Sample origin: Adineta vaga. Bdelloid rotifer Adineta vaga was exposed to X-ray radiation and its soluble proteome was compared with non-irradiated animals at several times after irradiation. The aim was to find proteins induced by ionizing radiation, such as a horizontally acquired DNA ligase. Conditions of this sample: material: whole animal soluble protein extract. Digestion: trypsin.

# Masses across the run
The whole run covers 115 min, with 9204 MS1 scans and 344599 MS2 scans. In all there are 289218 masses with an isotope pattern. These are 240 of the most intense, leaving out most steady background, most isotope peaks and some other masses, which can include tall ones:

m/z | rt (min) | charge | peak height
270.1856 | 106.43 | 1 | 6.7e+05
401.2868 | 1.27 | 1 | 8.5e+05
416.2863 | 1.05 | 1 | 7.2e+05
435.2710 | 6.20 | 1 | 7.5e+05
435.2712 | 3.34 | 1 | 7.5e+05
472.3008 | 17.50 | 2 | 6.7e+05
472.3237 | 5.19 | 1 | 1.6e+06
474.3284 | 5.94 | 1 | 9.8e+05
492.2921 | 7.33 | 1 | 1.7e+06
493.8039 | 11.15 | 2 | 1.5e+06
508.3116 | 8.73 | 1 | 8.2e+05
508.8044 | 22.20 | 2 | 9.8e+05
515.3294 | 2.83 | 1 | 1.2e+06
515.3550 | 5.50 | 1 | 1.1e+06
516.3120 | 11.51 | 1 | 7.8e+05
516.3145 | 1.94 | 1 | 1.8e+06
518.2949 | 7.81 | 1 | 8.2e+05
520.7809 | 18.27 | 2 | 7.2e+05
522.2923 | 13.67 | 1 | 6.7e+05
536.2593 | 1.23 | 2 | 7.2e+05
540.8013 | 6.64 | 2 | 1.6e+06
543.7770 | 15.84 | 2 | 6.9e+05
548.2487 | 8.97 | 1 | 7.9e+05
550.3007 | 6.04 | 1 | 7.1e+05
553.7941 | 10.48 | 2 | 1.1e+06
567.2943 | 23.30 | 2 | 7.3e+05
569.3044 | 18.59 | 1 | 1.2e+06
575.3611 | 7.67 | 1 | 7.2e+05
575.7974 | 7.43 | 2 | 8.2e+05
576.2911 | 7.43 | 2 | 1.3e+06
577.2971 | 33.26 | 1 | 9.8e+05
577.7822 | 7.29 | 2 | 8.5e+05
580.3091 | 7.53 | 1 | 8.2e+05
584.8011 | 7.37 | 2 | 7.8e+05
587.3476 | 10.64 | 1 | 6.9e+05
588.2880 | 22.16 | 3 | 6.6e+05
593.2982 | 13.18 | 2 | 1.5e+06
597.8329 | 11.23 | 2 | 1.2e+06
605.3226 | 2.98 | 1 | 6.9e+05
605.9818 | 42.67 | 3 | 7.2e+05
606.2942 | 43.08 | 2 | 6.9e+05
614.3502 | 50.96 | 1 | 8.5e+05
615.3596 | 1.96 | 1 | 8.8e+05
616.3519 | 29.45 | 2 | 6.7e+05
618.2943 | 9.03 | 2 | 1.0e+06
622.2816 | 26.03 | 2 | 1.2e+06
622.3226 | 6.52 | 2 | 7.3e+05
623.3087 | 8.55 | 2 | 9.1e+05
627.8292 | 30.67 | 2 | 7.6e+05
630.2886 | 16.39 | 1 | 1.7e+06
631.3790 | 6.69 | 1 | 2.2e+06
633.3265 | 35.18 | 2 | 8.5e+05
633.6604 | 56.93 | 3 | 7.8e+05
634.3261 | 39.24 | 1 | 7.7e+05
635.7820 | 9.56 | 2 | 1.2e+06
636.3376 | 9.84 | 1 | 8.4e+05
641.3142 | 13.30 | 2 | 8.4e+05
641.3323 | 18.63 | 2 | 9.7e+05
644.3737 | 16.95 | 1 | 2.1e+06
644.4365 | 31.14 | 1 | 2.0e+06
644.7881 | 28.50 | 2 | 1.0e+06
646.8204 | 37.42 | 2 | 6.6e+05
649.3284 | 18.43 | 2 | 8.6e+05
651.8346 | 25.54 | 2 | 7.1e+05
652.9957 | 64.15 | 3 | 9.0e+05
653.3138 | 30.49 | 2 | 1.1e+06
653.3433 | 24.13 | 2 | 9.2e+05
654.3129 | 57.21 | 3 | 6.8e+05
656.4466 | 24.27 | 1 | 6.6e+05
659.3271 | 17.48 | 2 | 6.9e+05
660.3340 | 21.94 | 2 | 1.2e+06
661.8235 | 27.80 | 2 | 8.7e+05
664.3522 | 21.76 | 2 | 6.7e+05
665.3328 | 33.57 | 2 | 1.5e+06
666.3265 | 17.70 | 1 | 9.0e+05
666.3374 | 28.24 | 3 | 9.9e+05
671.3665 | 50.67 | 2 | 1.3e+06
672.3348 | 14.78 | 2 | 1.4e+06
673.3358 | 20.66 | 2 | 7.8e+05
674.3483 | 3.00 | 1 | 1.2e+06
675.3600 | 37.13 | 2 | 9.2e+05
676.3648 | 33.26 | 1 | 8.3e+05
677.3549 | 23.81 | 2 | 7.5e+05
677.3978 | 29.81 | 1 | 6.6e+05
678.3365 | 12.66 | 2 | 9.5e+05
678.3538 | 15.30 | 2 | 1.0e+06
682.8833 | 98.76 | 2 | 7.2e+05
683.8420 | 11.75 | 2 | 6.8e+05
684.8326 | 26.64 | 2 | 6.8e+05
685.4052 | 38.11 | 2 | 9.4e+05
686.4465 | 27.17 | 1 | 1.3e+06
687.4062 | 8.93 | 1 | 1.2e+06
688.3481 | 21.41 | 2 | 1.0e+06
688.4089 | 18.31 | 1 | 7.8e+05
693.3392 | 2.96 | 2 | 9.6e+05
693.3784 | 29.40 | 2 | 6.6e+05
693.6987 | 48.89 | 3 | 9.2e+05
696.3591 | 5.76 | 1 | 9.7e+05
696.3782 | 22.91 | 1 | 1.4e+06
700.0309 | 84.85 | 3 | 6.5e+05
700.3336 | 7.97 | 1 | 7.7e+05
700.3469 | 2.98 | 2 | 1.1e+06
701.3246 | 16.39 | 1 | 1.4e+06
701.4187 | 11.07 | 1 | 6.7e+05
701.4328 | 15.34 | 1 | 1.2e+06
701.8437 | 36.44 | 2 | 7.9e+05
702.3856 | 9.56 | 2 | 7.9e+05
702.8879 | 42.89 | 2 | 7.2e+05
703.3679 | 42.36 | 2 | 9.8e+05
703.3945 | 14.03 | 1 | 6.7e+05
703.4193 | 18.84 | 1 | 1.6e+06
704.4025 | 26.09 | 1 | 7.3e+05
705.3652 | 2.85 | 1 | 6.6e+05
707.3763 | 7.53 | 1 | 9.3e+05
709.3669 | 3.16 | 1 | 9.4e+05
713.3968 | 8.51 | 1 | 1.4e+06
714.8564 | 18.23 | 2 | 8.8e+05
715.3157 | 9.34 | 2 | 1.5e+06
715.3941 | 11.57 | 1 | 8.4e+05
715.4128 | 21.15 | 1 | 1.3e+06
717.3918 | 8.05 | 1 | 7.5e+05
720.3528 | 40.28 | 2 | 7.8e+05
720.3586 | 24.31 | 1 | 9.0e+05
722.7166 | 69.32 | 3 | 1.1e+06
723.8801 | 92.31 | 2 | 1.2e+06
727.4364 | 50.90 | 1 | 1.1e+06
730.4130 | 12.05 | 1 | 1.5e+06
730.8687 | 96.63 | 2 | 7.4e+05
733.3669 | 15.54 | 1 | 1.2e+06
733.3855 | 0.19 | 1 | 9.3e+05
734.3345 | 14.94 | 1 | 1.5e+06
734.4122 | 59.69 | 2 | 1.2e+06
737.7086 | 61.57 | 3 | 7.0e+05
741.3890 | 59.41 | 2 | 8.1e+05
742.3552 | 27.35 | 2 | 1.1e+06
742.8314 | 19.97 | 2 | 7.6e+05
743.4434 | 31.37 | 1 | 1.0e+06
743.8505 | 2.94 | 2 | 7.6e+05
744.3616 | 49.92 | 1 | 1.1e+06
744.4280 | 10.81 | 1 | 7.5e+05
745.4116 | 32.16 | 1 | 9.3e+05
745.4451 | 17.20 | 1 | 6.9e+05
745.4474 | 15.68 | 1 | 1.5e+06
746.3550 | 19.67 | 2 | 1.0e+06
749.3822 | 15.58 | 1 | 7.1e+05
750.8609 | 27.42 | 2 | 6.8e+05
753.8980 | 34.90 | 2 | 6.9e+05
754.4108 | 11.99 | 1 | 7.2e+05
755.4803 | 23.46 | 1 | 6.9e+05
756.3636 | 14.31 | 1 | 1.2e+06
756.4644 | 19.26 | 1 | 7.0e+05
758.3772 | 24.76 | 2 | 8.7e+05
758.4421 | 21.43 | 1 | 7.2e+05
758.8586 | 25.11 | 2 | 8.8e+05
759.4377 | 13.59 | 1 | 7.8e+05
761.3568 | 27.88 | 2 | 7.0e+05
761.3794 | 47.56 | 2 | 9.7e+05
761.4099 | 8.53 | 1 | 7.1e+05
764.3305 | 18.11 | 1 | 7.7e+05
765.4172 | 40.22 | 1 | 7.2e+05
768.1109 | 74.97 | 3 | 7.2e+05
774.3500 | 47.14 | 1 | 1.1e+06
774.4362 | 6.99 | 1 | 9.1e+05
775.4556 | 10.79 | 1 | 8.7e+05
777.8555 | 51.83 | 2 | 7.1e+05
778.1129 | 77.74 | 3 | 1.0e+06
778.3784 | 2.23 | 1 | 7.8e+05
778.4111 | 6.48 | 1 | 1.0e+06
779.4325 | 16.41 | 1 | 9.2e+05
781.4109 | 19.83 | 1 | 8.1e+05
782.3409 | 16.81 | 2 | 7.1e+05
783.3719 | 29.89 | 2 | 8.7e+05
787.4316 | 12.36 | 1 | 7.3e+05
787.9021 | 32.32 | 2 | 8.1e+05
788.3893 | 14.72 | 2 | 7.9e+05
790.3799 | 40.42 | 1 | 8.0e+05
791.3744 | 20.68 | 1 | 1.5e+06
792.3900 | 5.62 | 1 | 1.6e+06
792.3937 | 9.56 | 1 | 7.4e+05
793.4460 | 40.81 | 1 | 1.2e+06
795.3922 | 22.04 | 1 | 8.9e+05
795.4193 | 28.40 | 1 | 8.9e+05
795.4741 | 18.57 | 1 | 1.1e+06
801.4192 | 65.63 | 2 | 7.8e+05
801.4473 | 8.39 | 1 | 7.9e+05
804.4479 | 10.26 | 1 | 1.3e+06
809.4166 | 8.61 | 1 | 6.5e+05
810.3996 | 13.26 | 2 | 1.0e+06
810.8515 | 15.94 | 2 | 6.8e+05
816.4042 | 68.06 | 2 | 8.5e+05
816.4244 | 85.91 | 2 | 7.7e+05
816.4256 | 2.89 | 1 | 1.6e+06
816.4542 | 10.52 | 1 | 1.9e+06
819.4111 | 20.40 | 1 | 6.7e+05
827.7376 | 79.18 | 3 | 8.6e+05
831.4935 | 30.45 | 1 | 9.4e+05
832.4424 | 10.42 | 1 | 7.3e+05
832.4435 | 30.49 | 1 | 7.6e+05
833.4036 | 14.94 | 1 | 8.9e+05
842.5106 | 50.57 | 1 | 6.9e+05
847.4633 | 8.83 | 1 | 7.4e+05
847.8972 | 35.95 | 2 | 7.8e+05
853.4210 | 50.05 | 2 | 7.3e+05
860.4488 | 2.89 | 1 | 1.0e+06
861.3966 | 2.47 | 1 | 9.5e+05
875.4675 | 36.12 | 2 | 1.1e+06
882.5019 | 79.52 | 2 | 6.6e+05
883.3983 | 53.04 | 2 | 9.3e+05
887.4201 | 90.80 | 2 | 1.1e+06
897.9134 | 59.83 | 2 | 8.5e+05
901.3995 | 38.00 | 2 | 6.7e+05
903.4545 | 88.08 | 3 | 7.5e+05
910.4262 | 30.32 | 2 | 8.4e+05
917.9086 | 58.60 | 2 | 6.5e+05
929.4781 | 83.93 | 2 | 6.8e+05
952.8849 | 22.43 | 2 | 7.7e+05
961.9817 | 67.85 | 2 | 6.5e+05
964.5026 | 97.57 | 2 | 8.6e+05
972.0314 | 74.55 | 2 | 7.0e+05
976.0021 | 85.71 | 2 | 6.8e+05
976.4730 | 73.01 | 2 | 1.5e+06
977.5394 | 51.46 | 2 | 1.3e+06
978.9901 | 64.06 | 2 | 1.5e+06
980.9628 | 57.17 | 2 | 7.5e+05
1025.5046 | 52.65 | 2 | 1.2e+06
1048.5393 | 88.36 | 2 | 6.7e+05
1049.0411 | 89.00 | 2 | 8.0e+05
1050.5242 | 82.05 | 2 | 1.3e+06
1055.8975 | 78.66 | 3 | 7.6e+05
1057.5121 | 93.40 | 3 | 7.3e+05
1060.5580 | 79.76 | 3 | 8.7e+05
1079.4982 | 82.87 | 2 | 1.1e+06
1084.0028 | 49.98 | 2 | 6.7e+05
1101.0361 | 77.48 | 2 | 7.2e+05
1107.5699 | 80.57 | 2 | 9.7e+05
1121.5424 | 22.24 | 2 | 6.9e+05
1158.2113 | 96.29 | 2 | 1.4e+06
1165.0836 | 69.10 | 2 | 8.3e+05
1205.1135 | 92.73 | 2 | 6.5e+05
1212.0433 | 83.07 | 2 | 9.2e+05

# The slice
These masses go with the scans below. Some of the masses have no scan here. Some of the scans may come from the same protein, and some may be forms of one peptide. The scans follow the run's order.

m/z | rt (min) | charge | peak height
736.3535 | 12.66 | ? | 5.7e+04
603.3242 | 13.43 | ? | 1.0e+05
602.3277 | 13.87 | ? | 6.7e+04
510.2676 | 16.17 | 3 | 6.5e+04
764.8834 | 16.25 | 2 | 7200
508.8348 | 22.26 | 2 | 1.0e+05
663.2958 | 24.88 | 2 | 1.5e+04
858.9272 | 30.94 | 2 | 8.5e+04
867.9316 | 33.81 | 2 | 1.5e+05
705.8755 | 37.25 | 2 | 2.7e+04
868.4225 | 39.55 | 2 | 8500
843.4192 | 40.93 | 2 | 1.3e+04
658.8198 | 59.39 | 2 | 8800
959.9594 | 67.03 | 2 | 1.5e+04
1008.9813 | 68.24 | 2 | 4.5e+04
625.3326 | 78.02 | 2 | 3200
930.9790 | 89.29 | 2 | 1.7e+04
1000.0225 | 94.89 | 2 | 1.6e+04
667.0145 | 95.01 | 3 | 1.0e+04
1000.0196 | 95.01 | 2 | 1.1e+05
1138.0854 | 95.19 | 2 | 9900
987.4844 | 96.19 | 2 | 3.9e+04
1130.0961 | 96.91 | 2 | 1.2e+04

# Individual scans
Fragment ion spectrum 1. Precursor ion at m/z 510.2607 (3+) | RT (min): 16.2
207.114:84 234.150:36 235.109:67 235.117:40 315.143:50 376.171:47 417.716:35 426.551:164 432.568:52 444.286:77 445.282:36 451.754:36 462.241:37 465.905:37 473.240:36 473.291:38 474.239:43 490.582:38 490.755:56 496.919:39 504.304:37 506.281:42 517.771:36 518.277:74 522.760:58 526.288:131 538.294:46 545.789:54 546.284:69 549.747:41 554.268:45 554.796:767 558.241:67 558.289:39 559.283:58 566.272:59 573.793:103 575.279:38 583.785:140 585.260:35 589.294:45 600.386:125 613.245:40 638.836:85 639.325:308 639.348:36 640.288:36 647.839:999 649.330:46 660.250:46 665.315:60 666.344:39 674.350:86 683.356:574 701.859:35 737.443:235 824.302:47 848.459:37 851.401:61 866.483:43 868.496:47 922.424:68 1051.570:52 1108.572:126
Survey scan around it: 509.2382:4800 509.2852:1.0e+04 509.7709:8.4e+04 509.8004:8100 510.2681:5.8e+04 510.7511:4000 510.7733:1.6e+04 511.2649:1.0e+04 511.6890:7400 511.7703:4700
Matches: {"YAWGANEHRPISK": 0.99}
Peak identities:
mz,ion
444.286,y(4)
600.386,y(5)
737.443,y(6)
866.483,y(7)
1051.570,y(9)
526.288,y(9)++
554.796,y(10)++
647.839,y(11)++
683.356,y(12)++
235.109,b(2)
517.771,y(9)-NH3++
545.789,y(10)-H2O++
546.284,y(10)-NH3++
638.836,y(11)-H2O++
639.325,y(11)-NH3++
674.350,y(12)-H2O++
207.114,a(2)
315.143,internal AWG
504.304,internal HRPI

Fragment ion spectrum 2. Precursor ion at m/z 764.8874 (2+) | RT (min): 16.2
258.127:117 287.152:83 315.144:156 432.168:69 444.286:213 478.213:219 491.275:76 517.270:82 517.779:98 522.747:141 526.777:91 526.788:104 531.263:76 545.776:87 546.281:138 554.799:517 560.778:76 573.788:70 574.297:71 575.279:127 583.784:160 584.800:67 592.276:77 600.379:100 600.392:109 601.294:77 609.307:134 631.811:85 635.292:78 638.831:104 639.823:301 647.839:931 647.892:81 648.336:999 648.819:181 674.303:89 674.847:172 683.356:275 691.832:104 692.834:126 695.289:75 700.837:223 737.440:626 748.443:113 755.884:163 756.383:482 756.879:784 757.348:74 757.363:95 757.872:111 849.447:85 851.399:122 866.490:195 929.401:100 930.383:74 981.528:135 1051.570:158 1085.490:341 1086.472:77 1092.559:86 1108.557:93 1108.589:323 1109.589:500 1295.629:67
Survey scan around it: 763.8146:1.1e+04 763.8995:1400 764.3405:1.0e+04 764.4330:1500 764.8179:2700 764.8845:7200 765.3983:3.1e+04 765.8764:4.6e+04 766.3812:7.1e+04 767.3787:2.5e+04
Same neutral mass as scan 1, in a different charge state and at about the same time. The peaks in common include scan 1's y(4), y(5), y(6), y(7), y(9), y(10)++, y(11)++ and y(12)++.
Matches: {"YAWGANEHRPISK": 0.99}
Peak identities:
mz,ion
444.286,y(4)
600.379,y(5)
737.440,y(6)
866.490,y(7)
1051.570,y(9)
1108.589,y(10)
554.799,y(10)++
647.839,y(11)++
683.356,y(12)++
478.213,b(4)
929.401,b(8)
1085.490,b(9)
1295.629,b(11)
691.832,b(12)++
849.447,y(7)-NH3
517.270,y(9)-H2O++
517.779,y(9)-NH3++
546.281,y(10)-NH3++
638.831,y(11)-H2O++
674.847,y(12)-NH3++
755.884,p-H2O++
756.383,p-NH3++
315.144,internal AWG
648.336,y(11)++ 13C
756.879,p-NH3++ 13C

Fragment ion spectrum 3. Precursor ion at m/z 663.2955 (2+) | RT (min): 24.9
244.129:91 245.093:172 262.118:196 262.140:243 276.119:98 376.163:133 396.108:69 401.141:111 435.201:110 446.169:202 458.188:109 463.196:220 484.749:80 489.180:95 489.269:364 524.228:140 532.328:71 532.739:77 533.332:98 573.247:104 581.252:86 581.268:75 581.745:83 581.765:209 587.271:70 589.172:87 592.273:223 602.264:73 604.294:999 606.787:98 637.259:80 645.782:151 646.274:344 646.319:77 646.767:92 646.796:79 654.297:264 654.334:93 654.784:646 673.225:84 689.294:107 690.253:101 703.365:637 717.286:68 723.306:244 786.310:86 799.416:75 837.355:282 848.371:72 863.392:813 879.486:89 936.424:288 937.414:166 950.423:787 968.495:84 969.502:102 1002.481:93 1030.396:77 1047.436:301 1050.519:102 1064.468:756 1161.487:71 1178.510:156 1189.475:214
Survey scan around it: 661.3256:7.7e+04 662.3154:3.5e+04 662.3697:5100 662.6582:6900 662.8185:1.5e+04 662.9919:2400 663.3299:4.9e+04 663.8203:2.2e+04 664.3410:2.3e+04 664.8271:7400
Matches: {"FNNSC[Carbamidomethyl]VDNIDK": 0.99}
Peak identities:
mz,ion
262.140,y(2)
489.269,y(4)
604.294,y(5)
703.365,y(6)
863.392,y(7)
950.423,y(8)
1064.468,y(9)
532.739,y(9)++
1178.510,y(10)
262.118,b(2)
376.163,b(3)
463.196,b(4)
244.129,y(2)-H2O
587.271,y(5)-NH3
524.228,y(9)-NH3++
1161.487,y(10)-NH3
581.252,y(10)-NH3++
245.093,b(2)-NH3
446.169,b(4)-NH3
435.201,a(4)
654.784,p-NH3++
458.188,internal DNID
489.180,internal C[Carbamidomethyl]VDN

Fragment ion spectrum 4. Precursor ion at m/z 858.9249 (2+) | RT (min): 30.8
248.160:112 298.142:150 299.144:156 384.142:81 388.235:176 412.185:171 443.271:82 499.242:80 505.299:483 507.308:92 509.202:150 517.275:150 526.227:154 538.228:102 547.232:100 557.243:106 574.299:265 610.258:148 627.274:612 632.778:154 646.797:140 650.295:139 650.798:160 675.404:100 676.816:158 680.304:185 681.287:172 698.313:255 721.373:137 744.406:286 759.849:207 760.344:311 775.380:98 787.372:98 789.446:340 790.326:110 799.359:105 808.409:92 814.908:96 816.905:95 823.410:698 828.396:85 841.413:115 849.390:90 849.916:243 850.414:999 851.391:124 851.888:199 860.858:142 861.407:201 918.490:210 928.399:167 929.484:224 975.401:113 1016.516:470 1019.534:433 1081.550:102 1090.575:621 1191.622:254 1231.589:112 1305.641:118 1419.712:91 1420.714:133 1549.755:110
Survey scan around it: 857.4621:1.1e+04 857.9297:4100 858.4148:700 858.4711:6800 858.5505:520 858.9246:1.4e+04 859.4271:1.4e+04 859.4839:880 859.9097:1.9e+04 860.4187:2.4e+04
Matches: {"S[Dehydrated]VENNTATENAVSAVTK": 0.55, "SVE[Dehydrated]NNTATENAVSAVTK": 0.35}
Same sequence; the site is what is uncertain.
Peak identities (best match):
mz,ion
248.160,y(2)
505.299,y(5)
675.404,y(7)
789.446,y(8)
918.490,y(9)
1019.534,y(10)
1090.575,y(11)
1191.622,y(12)
1419.712,y(14)
298.142,b(3)
412.185,b(4)
526.227,b(5)
627.274,b(6)
698.313,b(7)
799.359,b(8)
928.399,b(9)
509.202,b(5)-NH3
680.304,b(7)-H2O
681.287,b(7)-NH3
849.916,p-H2O++
850.414,p-NH3++
1420.714,y(14) 13C

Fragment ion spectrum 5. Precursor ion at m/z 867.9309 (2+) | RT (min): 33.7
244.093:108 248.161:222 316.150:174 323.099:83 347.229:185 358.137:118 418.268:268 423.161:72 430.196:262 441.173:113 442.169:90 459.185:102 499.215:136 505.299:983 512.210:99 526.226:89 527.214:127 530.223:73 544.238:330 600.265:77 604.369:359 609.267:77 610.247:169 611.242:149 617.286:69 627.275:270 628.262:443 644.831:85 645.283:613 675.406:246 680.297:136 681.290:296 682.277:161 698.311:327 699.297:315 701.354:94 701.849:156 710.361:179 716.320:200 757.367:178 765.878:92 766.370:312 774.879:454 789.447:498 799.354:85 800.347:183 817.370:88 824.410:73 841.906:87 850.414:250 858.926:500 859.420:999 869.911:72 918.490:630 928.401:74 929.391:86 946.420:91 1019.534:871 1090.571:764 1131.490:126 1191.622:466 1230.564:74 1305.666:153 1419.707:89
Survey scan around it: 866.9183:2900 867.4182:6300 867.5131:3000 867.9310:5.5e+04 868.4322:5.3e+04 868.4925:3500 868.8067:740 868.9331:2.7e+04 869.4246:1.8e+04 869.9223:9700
Matches: {"SVENNTATENAVSAVTK": 0.99}
Peak identities:
mz,ion
248.161,y(2)
347.229,y(3)
418.268,y(4)
505.299,y(5)
604.369,y(6)
675.406,y(7)
789.447,y(8)
918.490,y(9)
1019.534,y(10)
1090.571,y(11)
1191.622,y(12)
1305.666,y(13)
1419.707,y(14)
710.361,y(14)++
774.879,y(15)++
824.410,y(16)++
316.150,b(3)
430.196,b(4)
544.238,b(5)
645.283,b(6)
716.320,b(7)
817.370,b(8)
946.420,b(9)
1131.490,b(11)
1230.564,b(12)
644.831,y(13)-NH3++
701.354,y(14)-H2O++
701.849,y(14)-NH3++
765.878,y(15)-H2O++
766.370,y(15)-NH3++
526.226,b(5)-H2O
527.214,b(5)-NH3
627.275,b(6)-H2O
628.262,b(6)-NH3
698.311,b(7)-H2O
699.297,b(7)-NH3
799.354,b(8)-H2O
800.347,b(8)-NH3
928.401,b(9)-H2O
929.391,b(9)-NH3
617.286,a(6)
858.926,p-H2O++
859.420,p-NH3++
244.093,internal EN
358.137,internal ENN
459.185,internal ENNT

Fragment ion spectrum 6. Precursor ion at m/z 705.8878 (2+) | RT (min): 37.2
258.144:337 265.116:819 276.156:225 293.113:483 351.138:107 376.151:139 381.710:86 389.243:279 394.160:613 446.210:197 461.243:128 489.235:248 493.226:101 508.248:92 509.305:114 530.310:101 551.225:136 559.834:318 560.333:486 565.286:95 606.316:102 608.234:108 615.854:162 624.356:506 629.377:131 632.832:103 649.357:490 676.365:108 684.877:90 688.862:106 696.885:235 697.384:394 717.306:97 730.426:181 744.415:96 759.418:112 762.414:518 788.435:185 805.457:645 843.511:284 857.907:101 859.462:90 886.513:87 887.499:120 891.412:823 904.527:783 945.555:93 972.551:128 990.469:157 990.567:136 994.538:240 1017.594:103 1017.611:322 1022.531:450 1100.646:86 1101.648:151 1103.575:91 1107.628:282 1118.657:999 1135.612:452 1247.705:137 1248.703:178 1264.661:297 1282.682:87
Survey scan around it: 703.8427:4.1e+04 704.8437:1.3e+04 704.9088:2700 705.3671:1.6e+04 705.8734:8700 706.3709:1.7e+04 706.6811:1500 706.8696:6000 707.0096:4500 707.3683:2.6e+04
Matches: {"YETIVRPYIEK": 0.99}
Peak identities:
mz,ion
276.156,y(2)
389.243,y(3)
649.357,y(5)
805.457,y(6)
904.527,y(7)
1017.611,y(8)
509.305,y(8)++
1118.657,y(9)
559.834,y(9)++
1247.705,y(10)
624.356,y(10)++
293.113,b(2)
394.160,b(3)
606.316,b(5)
762.414,b(6)
381.710,b(6)++
859.462,b(7)
1022.531,b(8)
1135.612,b(9)
1264.661,b(10)
632.832,b(10)++
258.144,y(2)-H2O
788.435,y(6)-NH3
886.513,y(7)-H2O
887.499,y(7)-NH3
1100.646,y(9)-H2O
376.151,b(3)-H2O
489.235,b(4)-H2O
744.415,b(6)-H2O
265.116,a(2)
994.538,a(8)
1107.628,a(9)
696.885,p-H2O++
530.310,internal RPYI
697.384,p-H2O++ 13C
1248.703,y(10) 13C

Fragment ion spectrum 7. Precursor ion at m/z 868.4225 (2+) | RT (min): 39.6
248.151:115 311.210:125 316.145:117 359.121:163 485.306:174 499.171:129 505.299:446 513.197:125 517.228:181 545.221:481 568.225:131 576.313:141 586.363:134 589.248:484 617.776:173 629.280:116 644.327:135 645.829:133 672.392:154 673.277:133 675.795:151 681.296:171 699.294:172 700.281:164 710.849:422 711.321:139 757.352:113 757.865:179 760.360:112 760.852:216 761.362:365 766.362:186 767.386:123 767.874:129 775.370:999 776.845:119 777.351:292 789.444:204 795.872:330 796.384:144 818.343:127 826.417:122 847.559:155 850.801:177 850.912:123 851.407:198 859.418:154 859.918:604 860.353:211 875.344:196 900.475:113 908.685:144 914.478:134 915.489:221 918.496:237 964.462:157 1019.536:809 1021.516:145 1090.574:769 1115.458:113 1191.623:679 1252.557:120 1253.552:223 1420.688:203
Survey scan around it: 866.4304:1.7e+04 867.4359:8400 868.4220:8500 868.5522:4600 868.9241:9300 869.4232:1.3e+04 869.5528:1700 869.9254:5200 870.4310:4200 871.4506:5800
Against scan 5, this peptide measures about 0.98 Da heavier. Shared peaks include scan 5's b(3), y(5), y(8), y(9), y(10), y(11) and y(12). Moved by the same mass, divided by the ion's charge: scan 5's b(5) to 545.221, b(8) to 818.343, y(14) to 1420.688, y(14)++ to 710.849, y(15)++ to 775.370.
Matches: {"SVENN[Deamidated]TATENAVSAVTK": 0.85, "SVEN[Deamidated]NTATENAVSAVTK": 0.15}
Same sequence; the site is what is uncertain.
Peak identities (best match):
mz,ion
505.299,y(5)
789.444,y(8)
918.496,y(9)
1019.536,y(10)
1090.574,y(11)
1191.623,y(12)
1420.688,y(14)
710.849,y(14)++
775.370,y(15)++
316.145,b(3)
545.221,b(5)
818.343,b(8)
586.363,y(6)-H2O
900.475,y(9)-H2O
766.362,y(15)-H2O++
699.294,b(7)-H2O
700.281,b(7)-NH3
1115.458,b(11)-NH3
517.228,a(5)
859.418,p-H2O++
859.918,p-NH3++
359.121,internal ENN[Deamidated]

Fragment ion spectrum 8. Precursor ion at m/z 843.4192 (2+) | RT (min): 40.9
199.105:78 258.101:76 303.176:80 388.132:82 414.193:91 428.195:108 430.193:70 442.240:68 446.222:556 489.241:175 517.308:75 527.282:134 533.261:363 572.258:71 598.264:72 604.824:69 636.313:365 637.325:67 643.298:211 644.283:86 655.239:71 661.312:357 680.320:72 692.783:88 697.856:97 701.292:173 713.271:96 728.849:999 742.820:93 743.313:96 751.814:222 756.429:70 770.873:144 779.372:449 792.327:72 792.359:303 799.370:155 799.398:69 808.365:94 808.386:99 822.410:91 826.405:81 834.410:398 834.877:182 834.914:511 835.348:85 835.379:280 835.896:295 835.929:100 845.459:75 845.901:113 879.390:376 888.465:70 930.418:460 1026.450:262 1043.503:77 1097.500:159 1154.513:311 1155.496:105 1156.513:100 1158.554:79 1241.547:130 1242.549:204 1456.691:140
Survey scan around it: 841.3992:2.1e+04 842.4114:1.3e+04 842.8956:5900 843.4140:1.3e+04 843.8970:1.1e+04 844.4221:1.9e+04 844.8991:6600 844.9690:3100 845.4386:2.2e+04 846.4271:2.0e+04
Matches: {"KTPTTNLMYFGEQR": 0.99}
Peak identities:
mz,ion
303.176,y(2)
489.241,y(4)
636.313,y(5)
799.370,y(6)
930.418,y(7)
1043.503,y(8)
680.320,y(11)++
1456.691,y(12)
728.849,y(12)++
779.372,y(13)++
756.429,b(7)
1241.547,y(10)-NH3
770.873,y(13)-NH3++
834.410,p-H2O++
834.914,p-NH3++
527.282,internal PTTNL

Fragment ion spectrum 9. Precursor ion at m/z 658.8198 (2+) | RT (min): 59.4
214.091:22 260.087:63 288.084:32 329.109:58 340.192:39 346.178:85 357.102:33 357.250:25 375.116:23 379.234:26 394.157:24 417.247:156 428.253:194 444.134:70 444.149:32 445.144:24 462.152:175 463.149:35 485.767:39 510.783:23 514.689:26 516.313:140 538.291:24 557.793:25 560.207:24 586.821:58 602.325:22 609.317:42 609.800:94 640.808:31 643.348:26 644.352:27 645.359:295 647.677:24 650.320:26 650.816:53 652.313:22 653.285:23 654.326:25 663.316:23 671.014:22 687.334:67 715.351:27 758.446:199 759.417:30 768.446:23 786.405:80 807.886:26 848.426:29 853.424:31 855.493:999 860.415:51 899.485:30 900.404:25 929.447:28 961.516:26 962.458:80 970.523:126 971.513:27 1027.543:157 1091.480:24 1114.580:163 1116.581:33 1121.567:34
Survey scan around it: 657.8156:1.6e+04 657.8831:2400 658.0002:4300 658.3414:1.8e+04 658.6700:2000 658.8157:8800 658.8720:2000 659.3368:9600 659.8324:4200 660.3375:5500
Matches: {"SDSGDPLEVLER": 0.50, "SDSGDPIEVLER": 0.50}
The I/L forms fit the peaks equally well.
Peak identities (best match):
mz,ion
417.247,y(3)
516.313,y(4)
645.359,y(5)
758.446,y(6)
855.493,y(7)
428.253,y(7)++
970.523,y(8)
485.767,y(8)++
1027.543,y(9)
1114.580,y(10)
557.793,y(10)++
462.152,b(5)
900.404,b(9)
329.109,b(4)-H2O
444.134,b(5)-H2O
650.320,p-NH3++
260.087,internal DSG
375.116,internal DSGD

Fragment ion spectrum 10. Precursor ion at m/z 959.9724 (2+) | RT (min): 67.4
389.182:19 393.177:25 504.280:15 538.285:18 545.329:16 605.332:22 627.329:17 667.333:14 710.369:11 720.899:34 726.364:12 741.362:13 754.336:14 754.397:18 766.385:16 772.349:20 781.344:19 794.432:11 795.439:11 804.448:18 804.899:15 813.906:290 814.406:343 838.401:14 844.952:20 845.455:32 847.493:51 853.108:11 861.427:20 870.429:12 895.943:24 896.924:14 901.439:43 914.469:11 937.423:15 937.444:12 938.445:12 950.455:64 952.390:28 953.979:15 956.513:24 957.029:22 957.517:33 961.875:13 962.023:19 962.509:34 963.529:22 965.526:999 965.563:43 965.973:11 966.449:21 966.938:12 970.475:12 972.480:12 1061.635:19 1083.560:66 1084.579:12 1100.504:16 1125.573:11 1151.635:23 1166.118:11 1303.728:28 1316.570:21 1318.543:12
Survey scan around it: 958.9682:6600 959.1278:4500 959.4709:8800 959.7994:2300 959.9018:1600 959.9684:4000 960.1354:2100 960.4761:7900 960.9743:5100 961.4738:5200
Matches: {"QYPPETTTVYAYLESR via the M+1 peak": 0.55}
Peak identities:
mz,ion
504.280,y(4)
667.333,y(5)
901.439,y(7)
813.906,y(14)++
389.182,b(3)
1083.560,y(9)-H2O
804.899,y(14)-H2O++
950.455,p-H2O++
814.406,y(14)++ 13C

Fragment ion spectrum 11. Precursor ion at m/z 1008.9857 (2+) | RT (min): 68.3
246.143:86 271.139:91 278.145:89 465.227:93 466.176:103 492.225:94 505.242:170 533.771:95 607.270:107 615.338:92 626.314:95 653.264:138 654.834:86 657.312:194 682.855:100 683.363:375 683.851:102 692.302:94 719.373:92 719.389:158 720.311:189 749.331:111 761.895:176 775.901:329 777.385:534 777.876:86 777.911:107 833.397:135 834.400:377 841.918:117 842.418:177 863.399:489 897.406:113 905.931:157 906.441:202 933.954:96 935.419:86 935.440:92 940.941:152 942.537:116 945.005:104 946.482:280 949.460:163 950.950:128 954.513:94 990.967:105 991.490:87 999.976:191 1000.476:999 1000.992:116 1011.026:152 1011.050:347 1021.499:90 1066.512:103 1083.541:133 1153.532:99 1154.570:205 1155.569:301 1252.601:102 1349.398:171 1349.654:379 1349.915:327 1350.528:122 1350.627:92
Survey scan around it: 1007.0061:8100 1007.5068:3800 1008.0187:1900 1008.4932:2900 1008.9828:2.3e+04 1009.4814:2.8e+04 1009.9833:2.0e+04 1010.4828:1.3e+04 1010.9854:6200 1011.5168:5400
Matches: {"QAAAYGFGVMGMNGGPVYAR": 0.90}
Peak identities:
mz,ion
719.389,y(7)
1021.499,y(10)
626.314,y(12)++
271.139,b(3)
505.242,b(5)
692.302,b(7)-NH3
749.331,b(8)-NH3
999.976,p-H2O++
1000.476,p-NH3++

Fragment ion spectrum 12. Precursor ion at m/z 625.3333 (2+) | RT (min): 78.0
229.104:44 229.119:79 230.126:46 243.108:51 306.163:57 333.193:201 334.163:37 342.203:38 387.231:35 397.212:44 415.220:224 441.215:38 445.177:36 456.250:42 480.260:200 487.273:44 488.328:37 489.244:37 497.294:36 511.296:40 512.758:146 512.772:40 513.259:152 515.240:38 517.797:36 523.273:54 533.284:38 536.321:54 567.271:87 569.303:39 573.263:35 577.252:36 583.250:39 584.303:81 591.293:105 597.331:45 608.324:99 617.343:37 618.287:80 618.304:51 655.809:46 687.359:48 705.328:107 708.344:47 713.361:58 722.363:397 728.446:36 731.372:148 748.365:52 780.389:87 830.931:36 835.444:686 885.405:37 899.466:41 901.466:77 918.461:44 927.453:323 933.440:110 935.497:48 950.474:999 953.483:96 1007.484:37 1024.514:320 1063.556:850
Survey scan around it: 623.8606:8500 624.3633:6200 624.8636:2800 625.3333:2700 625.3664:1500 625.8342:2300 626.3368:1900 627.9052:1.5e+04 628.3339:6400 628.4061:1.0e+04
Matches: {"SVLDLNQFWK": 0.99}
Peak identities:
mz,ion
333.193,y(2)
480.260,y(3)
608.324,y(4)
722.363,y(5)
835.444,y(6)
950.474,y(7)
1063.556,y(8)
415.220,b(4)
591.293,y(4)-NH3
705.328,y(5)-NH3
933.440,y(7)-NH3
523.273,y(8)-H2O++
397.212,b(4)-H2O
899.466,b(8)-H2O
229.119,internal LD
243.108,internal NQ
342.203,internal LDL

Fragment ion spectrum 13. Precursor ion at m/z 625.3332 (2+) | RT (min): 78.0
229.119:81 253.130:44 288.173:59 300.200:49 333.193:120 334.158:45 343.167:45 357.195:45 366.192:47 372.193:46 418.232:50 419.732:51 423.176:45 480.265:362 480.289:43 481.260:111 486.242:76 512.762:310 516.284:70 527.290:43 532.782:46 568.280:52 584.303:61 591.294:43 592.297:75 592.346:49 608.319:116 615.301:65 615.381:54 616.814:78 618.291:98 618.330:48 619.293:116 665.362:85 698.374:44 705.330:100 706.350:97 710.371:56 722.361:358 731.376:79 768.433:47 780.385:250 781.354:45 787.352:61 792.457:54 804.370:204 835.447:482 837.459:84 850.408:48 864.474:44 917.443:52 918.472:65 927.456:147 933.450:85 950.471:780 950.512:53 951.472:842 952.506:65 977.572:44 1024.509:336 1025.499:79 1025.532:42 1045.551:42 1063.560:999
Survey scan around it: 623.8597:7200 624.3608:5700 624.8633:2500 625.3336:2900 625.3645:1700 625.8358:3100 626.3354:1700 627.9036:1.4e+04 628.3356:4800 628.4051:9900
Same precursor as scan 12 and at about the same time. The peaks in common include scan 12's y(2), y(3), y(4), y(5), y(6), y(7) and y(8).
Matches: {"SVLDLNQFWK": 0.99}
Peak identities:
mz,ion
333.193,y(2)
480.265,y(3)
608.319,y(4)
722.361,y(5)
835.447,y(6)
418.232,y(6)++
950.471,y(7)
1063.560,y(8)
591.294,y(4)-NH3
705.330,y(5)-NH3
933.450,y(7)-NH3
1045.551,y(8)-H2O
616.814,p-NH3++
229.119,internal LD
334.158,internal FW
951.472,y(7) 13C

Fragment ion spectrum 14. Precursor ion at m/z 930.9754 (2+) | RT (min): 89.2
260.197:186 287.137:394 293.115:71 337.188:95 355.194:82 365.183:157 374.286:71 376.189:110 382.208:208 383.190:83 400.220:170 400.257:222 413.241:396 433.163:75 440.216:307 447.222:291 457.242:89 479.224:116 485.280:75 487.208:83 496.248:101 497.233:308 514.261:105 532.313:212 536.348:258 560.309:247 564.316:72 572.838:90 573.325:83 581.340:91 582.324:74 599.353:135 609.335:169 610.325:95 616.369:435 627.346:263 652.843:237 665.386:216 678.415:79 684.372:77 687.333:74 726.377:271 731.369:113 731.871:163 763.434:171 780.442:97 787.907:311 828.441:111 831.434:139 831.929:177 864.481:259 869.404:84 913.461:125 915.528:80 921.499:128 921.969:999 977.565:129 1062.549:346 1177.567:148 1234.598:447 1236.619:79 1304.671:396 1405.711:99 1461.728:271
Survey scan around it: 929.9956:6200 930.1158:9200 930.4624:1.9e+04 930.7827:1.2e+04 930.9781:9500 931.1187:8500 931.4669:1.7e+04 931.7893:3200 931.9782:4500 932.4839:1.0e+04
Matches: {"QASLGGLGDSFYEYLLK": 0.99}
Peak identities:
mz,ion
260.197,y(2)
536.348,y(4)
665.386,y(5)
828.441,y(6)
1062.549,y(8)
1177.567,y(9)
1234.598,y(10)
1461.728,y(13)
731.369,y(13)++
787.907,y(14)++
831.434,y(15)++
287.137,b(3)
400.220,b(4)
457.242,b(5)
514.261,b(6)
627.346,b(7)
684.372,b(8)
382.208,b(4)-H2O
383.190,b(4)-NH3
440.216,b(5)-NH3
496.248,b(6)-H2O
497.233,b(6)-NH3
609.335,b(7)-H2O
610.325,b(7)-NH3
869.404,b(10)-NH3
599.353,a(7)
921.969,p-H2O++
293.115,internal YE
731.871,y(13)++ 13C
831.929,y(15)++ 13C

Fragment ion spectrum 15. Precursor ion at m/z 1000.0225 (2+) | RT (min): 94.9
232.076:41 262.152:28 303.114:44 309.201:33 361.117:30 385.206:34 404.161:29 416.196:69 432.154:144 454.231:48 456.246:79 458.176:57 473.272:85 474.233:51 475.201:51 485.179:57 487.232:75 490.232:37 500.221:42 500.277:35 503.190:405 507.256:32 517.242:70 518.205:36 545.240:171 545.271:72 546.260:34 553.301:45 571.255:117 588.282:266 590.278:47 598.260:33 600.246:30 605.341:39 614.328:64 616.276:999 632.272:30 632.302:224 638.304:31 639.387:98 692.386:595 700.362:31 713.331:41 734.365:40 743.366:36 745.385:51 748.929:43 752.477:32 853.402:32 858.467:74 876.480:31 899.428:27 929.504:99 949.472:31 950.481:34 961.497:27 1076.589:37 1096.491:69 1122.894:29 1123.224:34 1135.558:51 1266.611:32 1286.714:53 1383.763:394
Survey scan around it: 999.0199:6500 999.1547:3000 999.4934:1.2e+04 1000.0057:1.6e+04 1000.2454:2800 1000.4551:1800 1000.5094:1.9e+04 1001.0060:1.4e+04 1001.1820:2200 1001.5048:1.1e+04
Matches: {"AC[Carbamidomethyl]AEALPPLFALISAPDSR": 0.99}
Peak identities:
mz,ion
262.152,y(2)
474.233,y(4)
545.271,y(5)
632.302,y(6)
745.385,y(7)
858.467,y(8)
929.504,y(9)
1076.589,y(10)
1286.714,y(12)
1383.763,y(13)
692.386,y(13)++
748.929,y(14)++
232.076,b(2)
303.114,b(3)
432.154,b(4)
503.190,b(5)
616.276,b(6)
713.331,b(7)
456.246,y(9)-H2O++
485.179,b(5)-H2O
598.260,b(6)-H2O
404.161,a(4)
475.201,a(5)
588.282,a(6)
361.117,internal C[Carbamidomethyl]AE
385.206,internal AEAL
639.387,internal PPLFAL

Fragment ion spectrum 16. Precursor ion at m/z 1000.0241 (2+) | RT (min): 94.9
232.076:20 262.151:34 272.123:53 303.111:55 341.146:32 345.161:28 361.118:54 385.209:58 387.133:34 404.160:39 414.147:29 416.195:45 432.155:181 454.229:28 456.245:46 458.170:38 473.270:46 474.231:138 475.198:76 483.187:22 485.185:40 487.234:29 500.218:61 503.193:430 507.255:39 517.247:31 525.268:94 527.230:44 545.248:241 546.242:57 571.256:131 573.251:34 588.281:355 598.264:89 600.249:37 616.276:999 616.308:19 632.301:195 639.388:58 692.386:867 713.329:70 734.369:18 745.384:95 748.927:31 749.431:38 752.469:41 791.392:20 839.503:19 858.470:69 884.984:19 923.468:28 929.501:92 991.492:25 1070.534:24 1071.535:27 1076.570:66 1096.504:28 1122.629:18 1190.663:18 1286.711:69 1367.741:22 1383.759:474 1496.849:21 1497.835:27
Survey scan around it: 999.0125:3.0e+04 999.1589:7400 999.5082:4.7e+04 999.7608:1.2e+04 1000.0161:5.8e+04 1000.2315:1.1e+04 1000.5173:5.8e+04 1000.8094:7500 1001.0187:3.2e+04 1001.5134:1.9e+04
The same precursor as scan 15 and at about the same time. The peaks in common include that scan's y(7), y(8), y(9), y(10), y(12), y(13), y(13)++ and y(14)++.
Matches: {"AC[Carbamidomethyl]AEALPPLFALISAPDSR": 0.99}
Peak identities:
mz,ion
262.151,y(2)
474.231,y(4)
632.301,y(6)
745.384,y(7)
858.470,y(8)
929.501,y(9)
1076.570,y(10)
1286.711,y(12)
1383.759,y(13)
692.386,y(13)++
1496.849,y(14)
748.927,y(14)++
232.076,b(2)
303.111,b(3)
432.155,b(4)
503.193,b(5)
616.276,b(6)
713.329,b(7)
923.468,b(9)
1070.534,b(10)
1367.741,b(13)
414.147,b(4)-H2O
485.185,b(5)-H2O
598.264,b(6)-H2O
404.160,a(4)
475.198,a(5)
588.281,a(6)
272.123,internal AEA
361.118,internal C[Carbamidomethyl]AE
385.209,internal AEAL
639.388,internal PPLFAL
749.431,y(14)++ 13C
1071.535,b(10) 13C

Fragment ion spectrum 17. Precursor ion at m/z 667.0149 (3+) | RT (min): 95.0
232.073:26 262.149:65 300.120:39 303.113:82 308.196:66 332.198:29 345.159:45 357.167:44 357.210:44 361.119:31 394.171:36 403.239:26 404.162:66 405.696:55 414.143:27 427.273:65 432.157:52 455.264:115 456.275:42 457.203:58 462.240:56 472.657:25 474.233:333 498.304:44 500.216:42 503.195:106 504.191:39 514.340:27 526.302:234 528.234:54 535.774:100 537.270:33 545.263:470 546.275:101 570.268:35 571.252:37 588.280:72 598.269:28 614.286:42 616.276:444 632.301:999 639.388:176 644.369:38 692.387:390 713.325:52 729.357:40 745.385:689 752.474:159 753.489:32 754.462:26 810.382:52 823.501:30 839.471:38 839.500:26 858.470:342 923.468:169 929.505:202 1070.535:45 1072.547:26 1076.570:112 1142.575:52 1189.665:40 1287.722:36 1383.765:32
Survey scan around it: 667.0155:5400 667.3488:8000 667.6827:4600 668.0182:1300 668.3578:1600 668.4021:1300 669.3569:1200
The same neutral mass as scan 15, in a different charge state and at about the same time. Shared peaks include that scan's y(5), y(6), y(7), y(8), y(9), y(10), y(13) and y(13)++.
Matches: {"AC[Carbamidomethyl]AEALPPLFALISAPDSR": 0.99}
Peak identities:
mz,ion
262.149,y(2)
474.233,y(4)
545.263,y(5)
632.301,y(6)
745.385,y(7)
858.470,y(8)
929.505,y(9)
1076.570,y(10)
1189.665,y(11)
1383.765,y(13)
692.387,y(13)++
232.073,b(2)
303.113,b(3)
432.157,b(4)
503.195,b(5)
616.276,b(6)
713.325,b(7)
810.382,b(8)
923.468,b(9)
1070.535,b(10)
457.203,y(4)-NH3
614.286,y(6)-H2O
414.143,b(4)-H2O
598.269,b(6)-H2O
404.162,a(4)
588.280,a(6)
300.120,internal PDS
308.196,internal LPP
332.198,internal LFA
361.119,internal C[Carbamidomethyl]AE
455.264,internal PPLF
526.302,internal PPLFA
639.388,internal PPLFAL

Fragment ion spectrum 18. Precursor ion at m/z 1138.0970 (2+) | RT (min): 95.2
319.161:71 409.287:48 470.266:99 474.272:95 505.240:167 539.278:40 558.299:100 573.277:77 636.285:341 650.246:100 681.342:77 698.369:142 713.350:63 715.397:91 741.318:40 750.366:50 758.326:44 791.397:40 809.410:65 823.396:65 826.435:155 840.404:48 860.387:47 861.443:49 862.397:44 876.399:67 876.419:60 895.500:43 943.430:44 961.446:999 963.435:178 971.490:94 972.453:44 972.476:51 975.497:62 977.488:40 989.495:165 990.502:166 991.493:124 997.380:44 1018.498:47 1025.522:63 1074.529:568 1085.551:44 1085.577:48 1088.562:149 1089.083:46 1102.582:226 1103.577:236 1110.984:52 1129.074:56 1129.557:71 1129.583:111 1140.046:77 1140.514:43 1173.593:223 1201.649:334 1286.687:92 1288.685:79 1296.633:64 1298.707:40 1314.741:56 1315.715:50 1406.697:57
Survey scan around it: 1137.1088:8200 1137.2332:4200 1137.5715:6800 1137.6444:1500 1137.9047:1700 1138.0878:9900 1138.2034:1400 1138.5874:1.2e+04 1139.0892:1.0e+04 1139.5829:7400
Matches: {"ILLENDQFIILPDIMWDGK via the M+2 peak": 0.85}
Peak identities:
mz,ion
319.161,y(3)
505.240,y(4)
636.285,y(5)
961.446,y(8)
1074.529,y(9)
698.369,b(6)
826.435,b(7)
943.430,y(8)-H2O
681.342,b(6)-NH3
809.410,b(7)-NH3

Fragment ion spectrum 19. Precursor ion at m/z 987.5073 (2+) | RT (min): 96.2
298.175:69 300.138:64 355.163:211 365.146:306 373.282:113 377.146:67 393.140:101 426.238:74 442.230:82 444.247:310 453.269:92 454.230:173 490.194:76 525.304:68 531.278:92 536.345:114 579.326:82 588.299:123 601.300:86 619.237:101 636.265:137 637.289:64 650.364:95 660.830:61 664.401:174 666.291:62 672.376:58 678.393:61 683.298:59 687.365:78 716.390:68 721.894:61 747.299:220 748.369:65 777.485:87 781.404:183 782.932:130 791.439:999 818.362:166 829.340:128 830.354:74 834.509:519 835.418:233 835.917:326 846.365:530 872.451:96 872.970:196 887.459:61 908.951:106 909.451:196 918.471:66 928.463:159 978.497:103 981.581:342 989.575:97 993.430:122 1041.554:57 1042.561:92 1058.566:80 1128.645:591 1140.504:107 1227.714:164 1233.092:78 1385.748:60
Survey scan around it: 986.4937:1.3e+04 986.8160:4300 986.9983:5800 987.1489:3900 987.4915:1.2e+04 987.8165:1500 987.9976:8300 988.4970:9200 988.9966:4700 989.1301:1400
Matches: {"GGDYPEQVFFGLQYILK": 0.99}
Peak identities:
mz,ion
373.282,y(3)
536.345,y(4)
664.401,y(5)
777.485,y(6)
834.509,y(7)
981.581,y(8)
1128.645,y(9)
1227.714,y(10)
678.393,y(11)++
791.439,y(13)++
872.970,y(14)++
393.140,b(4)
490.194,b(5)
619.237,b(6)
747.299,b(7)
846.365,b(8)
993.430,b(9)
1140.504,b(10)
782.932,y(13)-NH3++
829.340,b(8)-NH3
365.146,a(4)
978.497,p-H2O++
355.163,internal PEQ
454.230,internal PEQV
601.300,internal PEQVF
748.369,internal PEQVFF

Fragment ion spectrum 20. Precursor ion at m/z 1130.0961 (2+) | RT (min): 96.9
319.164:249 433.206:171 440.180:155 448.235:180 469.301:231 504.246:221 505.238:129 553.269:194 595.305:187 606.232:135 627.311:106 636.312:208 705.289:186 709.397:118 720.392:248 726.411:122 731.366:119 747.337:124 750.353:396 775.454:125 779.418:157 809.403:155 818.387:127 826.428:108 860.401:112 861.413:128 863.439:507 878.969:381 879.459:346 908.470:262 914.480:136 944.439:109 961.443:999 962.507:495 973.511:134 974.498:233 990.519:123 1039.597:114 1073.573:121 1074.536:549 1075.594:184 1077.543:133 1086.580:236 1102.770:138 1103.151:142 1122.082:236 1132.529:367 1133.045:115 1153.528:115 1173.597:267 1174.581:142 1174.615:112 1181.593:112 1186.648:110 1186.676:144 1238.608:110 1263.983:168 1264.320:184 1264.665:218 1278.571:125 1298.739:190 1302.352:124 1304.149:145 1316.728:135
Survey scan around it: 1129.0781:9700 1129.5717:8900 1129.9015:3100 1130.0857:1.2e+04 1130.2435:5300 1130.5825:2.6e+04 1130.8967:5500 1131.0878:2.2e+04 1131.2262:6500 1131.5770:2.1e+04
Matches: {"ILLENDQFIVLPDIMWDGK": 0.90}
Peak identities:
mz,ion
319.164,y(3)
505.238,y(4)
961.443,y(8)
1074.536,y(9)
1173.597,y(10)
469.301,b(4)
826.428,b(7)
973.511,b(8)
1086.580,b(9)
1298.739,b(11)
731.366,y(6)-H2O
809.403,b(7)-NH3
504.246,internal DQFI
Probably co-isolated: AVFDVPEDAQIIVLNFANER (2+), giving b(4) 433.206, y(5) 636.312, y(6) 750.353, y(7) 863.439, b(9) 944.439, y(8) 962.507, y(9) 1075.594, y(11) 1316.728

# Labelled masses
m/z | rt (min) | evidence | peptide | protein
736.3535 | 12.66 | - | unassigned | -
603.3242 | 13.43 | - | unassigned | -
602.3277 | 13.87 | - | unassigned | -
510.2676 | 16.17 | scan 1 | YAWGANEHRPISK | alpha-1,2-Mannosidase (A0A815YHY0)
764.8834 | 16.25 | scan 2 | YAWGANEHRPISK | alpha-1,2-Mannosidase (A0A815YHY0)
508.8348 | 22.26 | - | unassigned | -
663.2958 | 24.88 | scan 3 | FNNSC[Carbamidomethyl]VDNIDK | IPO4/5-like TPR repeats domain-containing protein (A0A815R0P1)
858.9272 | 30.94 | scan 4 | S[Dehydrated]VENNTATENAVSAVTK (site uncertain) | IPO4/5-like TPR repeats domain-containing protein (A0A815R0P1)
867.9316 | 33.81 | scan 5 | SVENNTATENAVSAVTK | IPO4/5-like TPR repeats domain-containing protein (A0A815R0P1)
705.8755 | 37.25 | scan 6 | YETIVRPYIEK | m7GpppX diphosphatase (A0A814WS54)
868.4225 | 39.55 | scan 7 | SVENN[Deamidated]TATENAVSAVTK (site uncertain) | IPO4/5-like TPR repeats domain-containing protein (A0A815R0P1)
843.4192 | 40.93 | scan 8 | KTPTTNLMYFGEQR | alpha-1,2-Mannosidase (A0A815YHY0)
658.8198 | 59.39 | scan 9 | SDSGDPLEVLER (I or L uncertain) | Nicotinamide phosphoribosyltransferase (A0A814JGN6)
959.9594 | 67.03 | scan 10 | QYPPETTTVYAYLESR via the M+1 peak (uncertain) | Nicotinamide phosphoribosyltransferase (A0A814JGN6), if the peptide is right
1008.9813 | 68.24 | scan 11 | QAAAYGFGVMGMNGGPVYAR | IPO4/5-like TPR repeats domain-containing protein (A0A815R0P1)
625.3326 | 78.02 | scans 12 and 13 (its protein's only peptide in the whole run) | SVLDLNQFWK | DUF547 domain-containing protein (A0A814X5M6) (rests on one peptide)
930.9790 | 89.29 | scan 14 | QASLGGLGDSFYEYLLK | alpha-1,2-Mannosidase (A0A815YHY0)
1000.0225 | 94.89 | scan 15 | AC[Carbamidomethyl]AEALPPLFALISAPDSR | IPO4/5-like TPR repeats domain-containing protein (A0A815R0P1)
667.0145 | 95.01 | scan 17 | AC[Carbamidomethyl]AEALPPLFALISAPDSR | IPO4/5-like TPR repeats domain-containing protein (A0A815R0P1)
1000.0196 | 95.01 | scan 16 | AC[Carbamidomethyl]AEALPPLFALISAPDSR | IPO4/5-like TPR repeats domain-containing protein (A0A815R0P1)
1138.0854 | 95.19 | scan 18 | ILLENDQFIILPDIMWDGK via the M+2 peak | a variant or close relative of m7GpppX diphosphatase (A0A814WS54)
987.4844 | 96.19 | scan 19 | GGDYPEQVFFGLQYILK | Nicotinamide phosphoribosyltransferase (A0A814JGN6)
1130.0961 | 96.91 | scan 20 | ILLENDQFIVLPDIMWDGK | m7GpppX diphosphatase (A0A814WS54)

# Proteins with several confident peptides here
- Scans 1, 2, 8 and 14: 3 peptides of alpha-1,2-Mannosidase (EDS130_LOCUS13763, A0A815YHY0, Adineta ricciae). These scans cover residues 12-24, 204-220 and 250-263 of its 447 residues.
- Scans 3, 4, 5, 7, 11, 15, 16 and 17: 4 peptides of IPO4/5-like TPR repeats domain-containing protein (BJG266_LOCUS26840, A0A815R0P1, Adineta steineri). These scans cover residues 925-980 and 984-994 of its 1122 residues.
- Scans 6, 18 and 20: 3 peptides of m7GpppX diphosphatase (XAT740_LOCUS23942, A0A814WS54, Adineta ricciae) or of its close relatives.
- Scans 9 and 19: 2 peptides of Nicotinamide phosphoribosyltransferase (EDS130_LOCUS11060, A0A814JGN6, Adineta ricciae). These scans cover residues 35-51 and 292-303 of its 492 residues. Scan 10 may belong here too.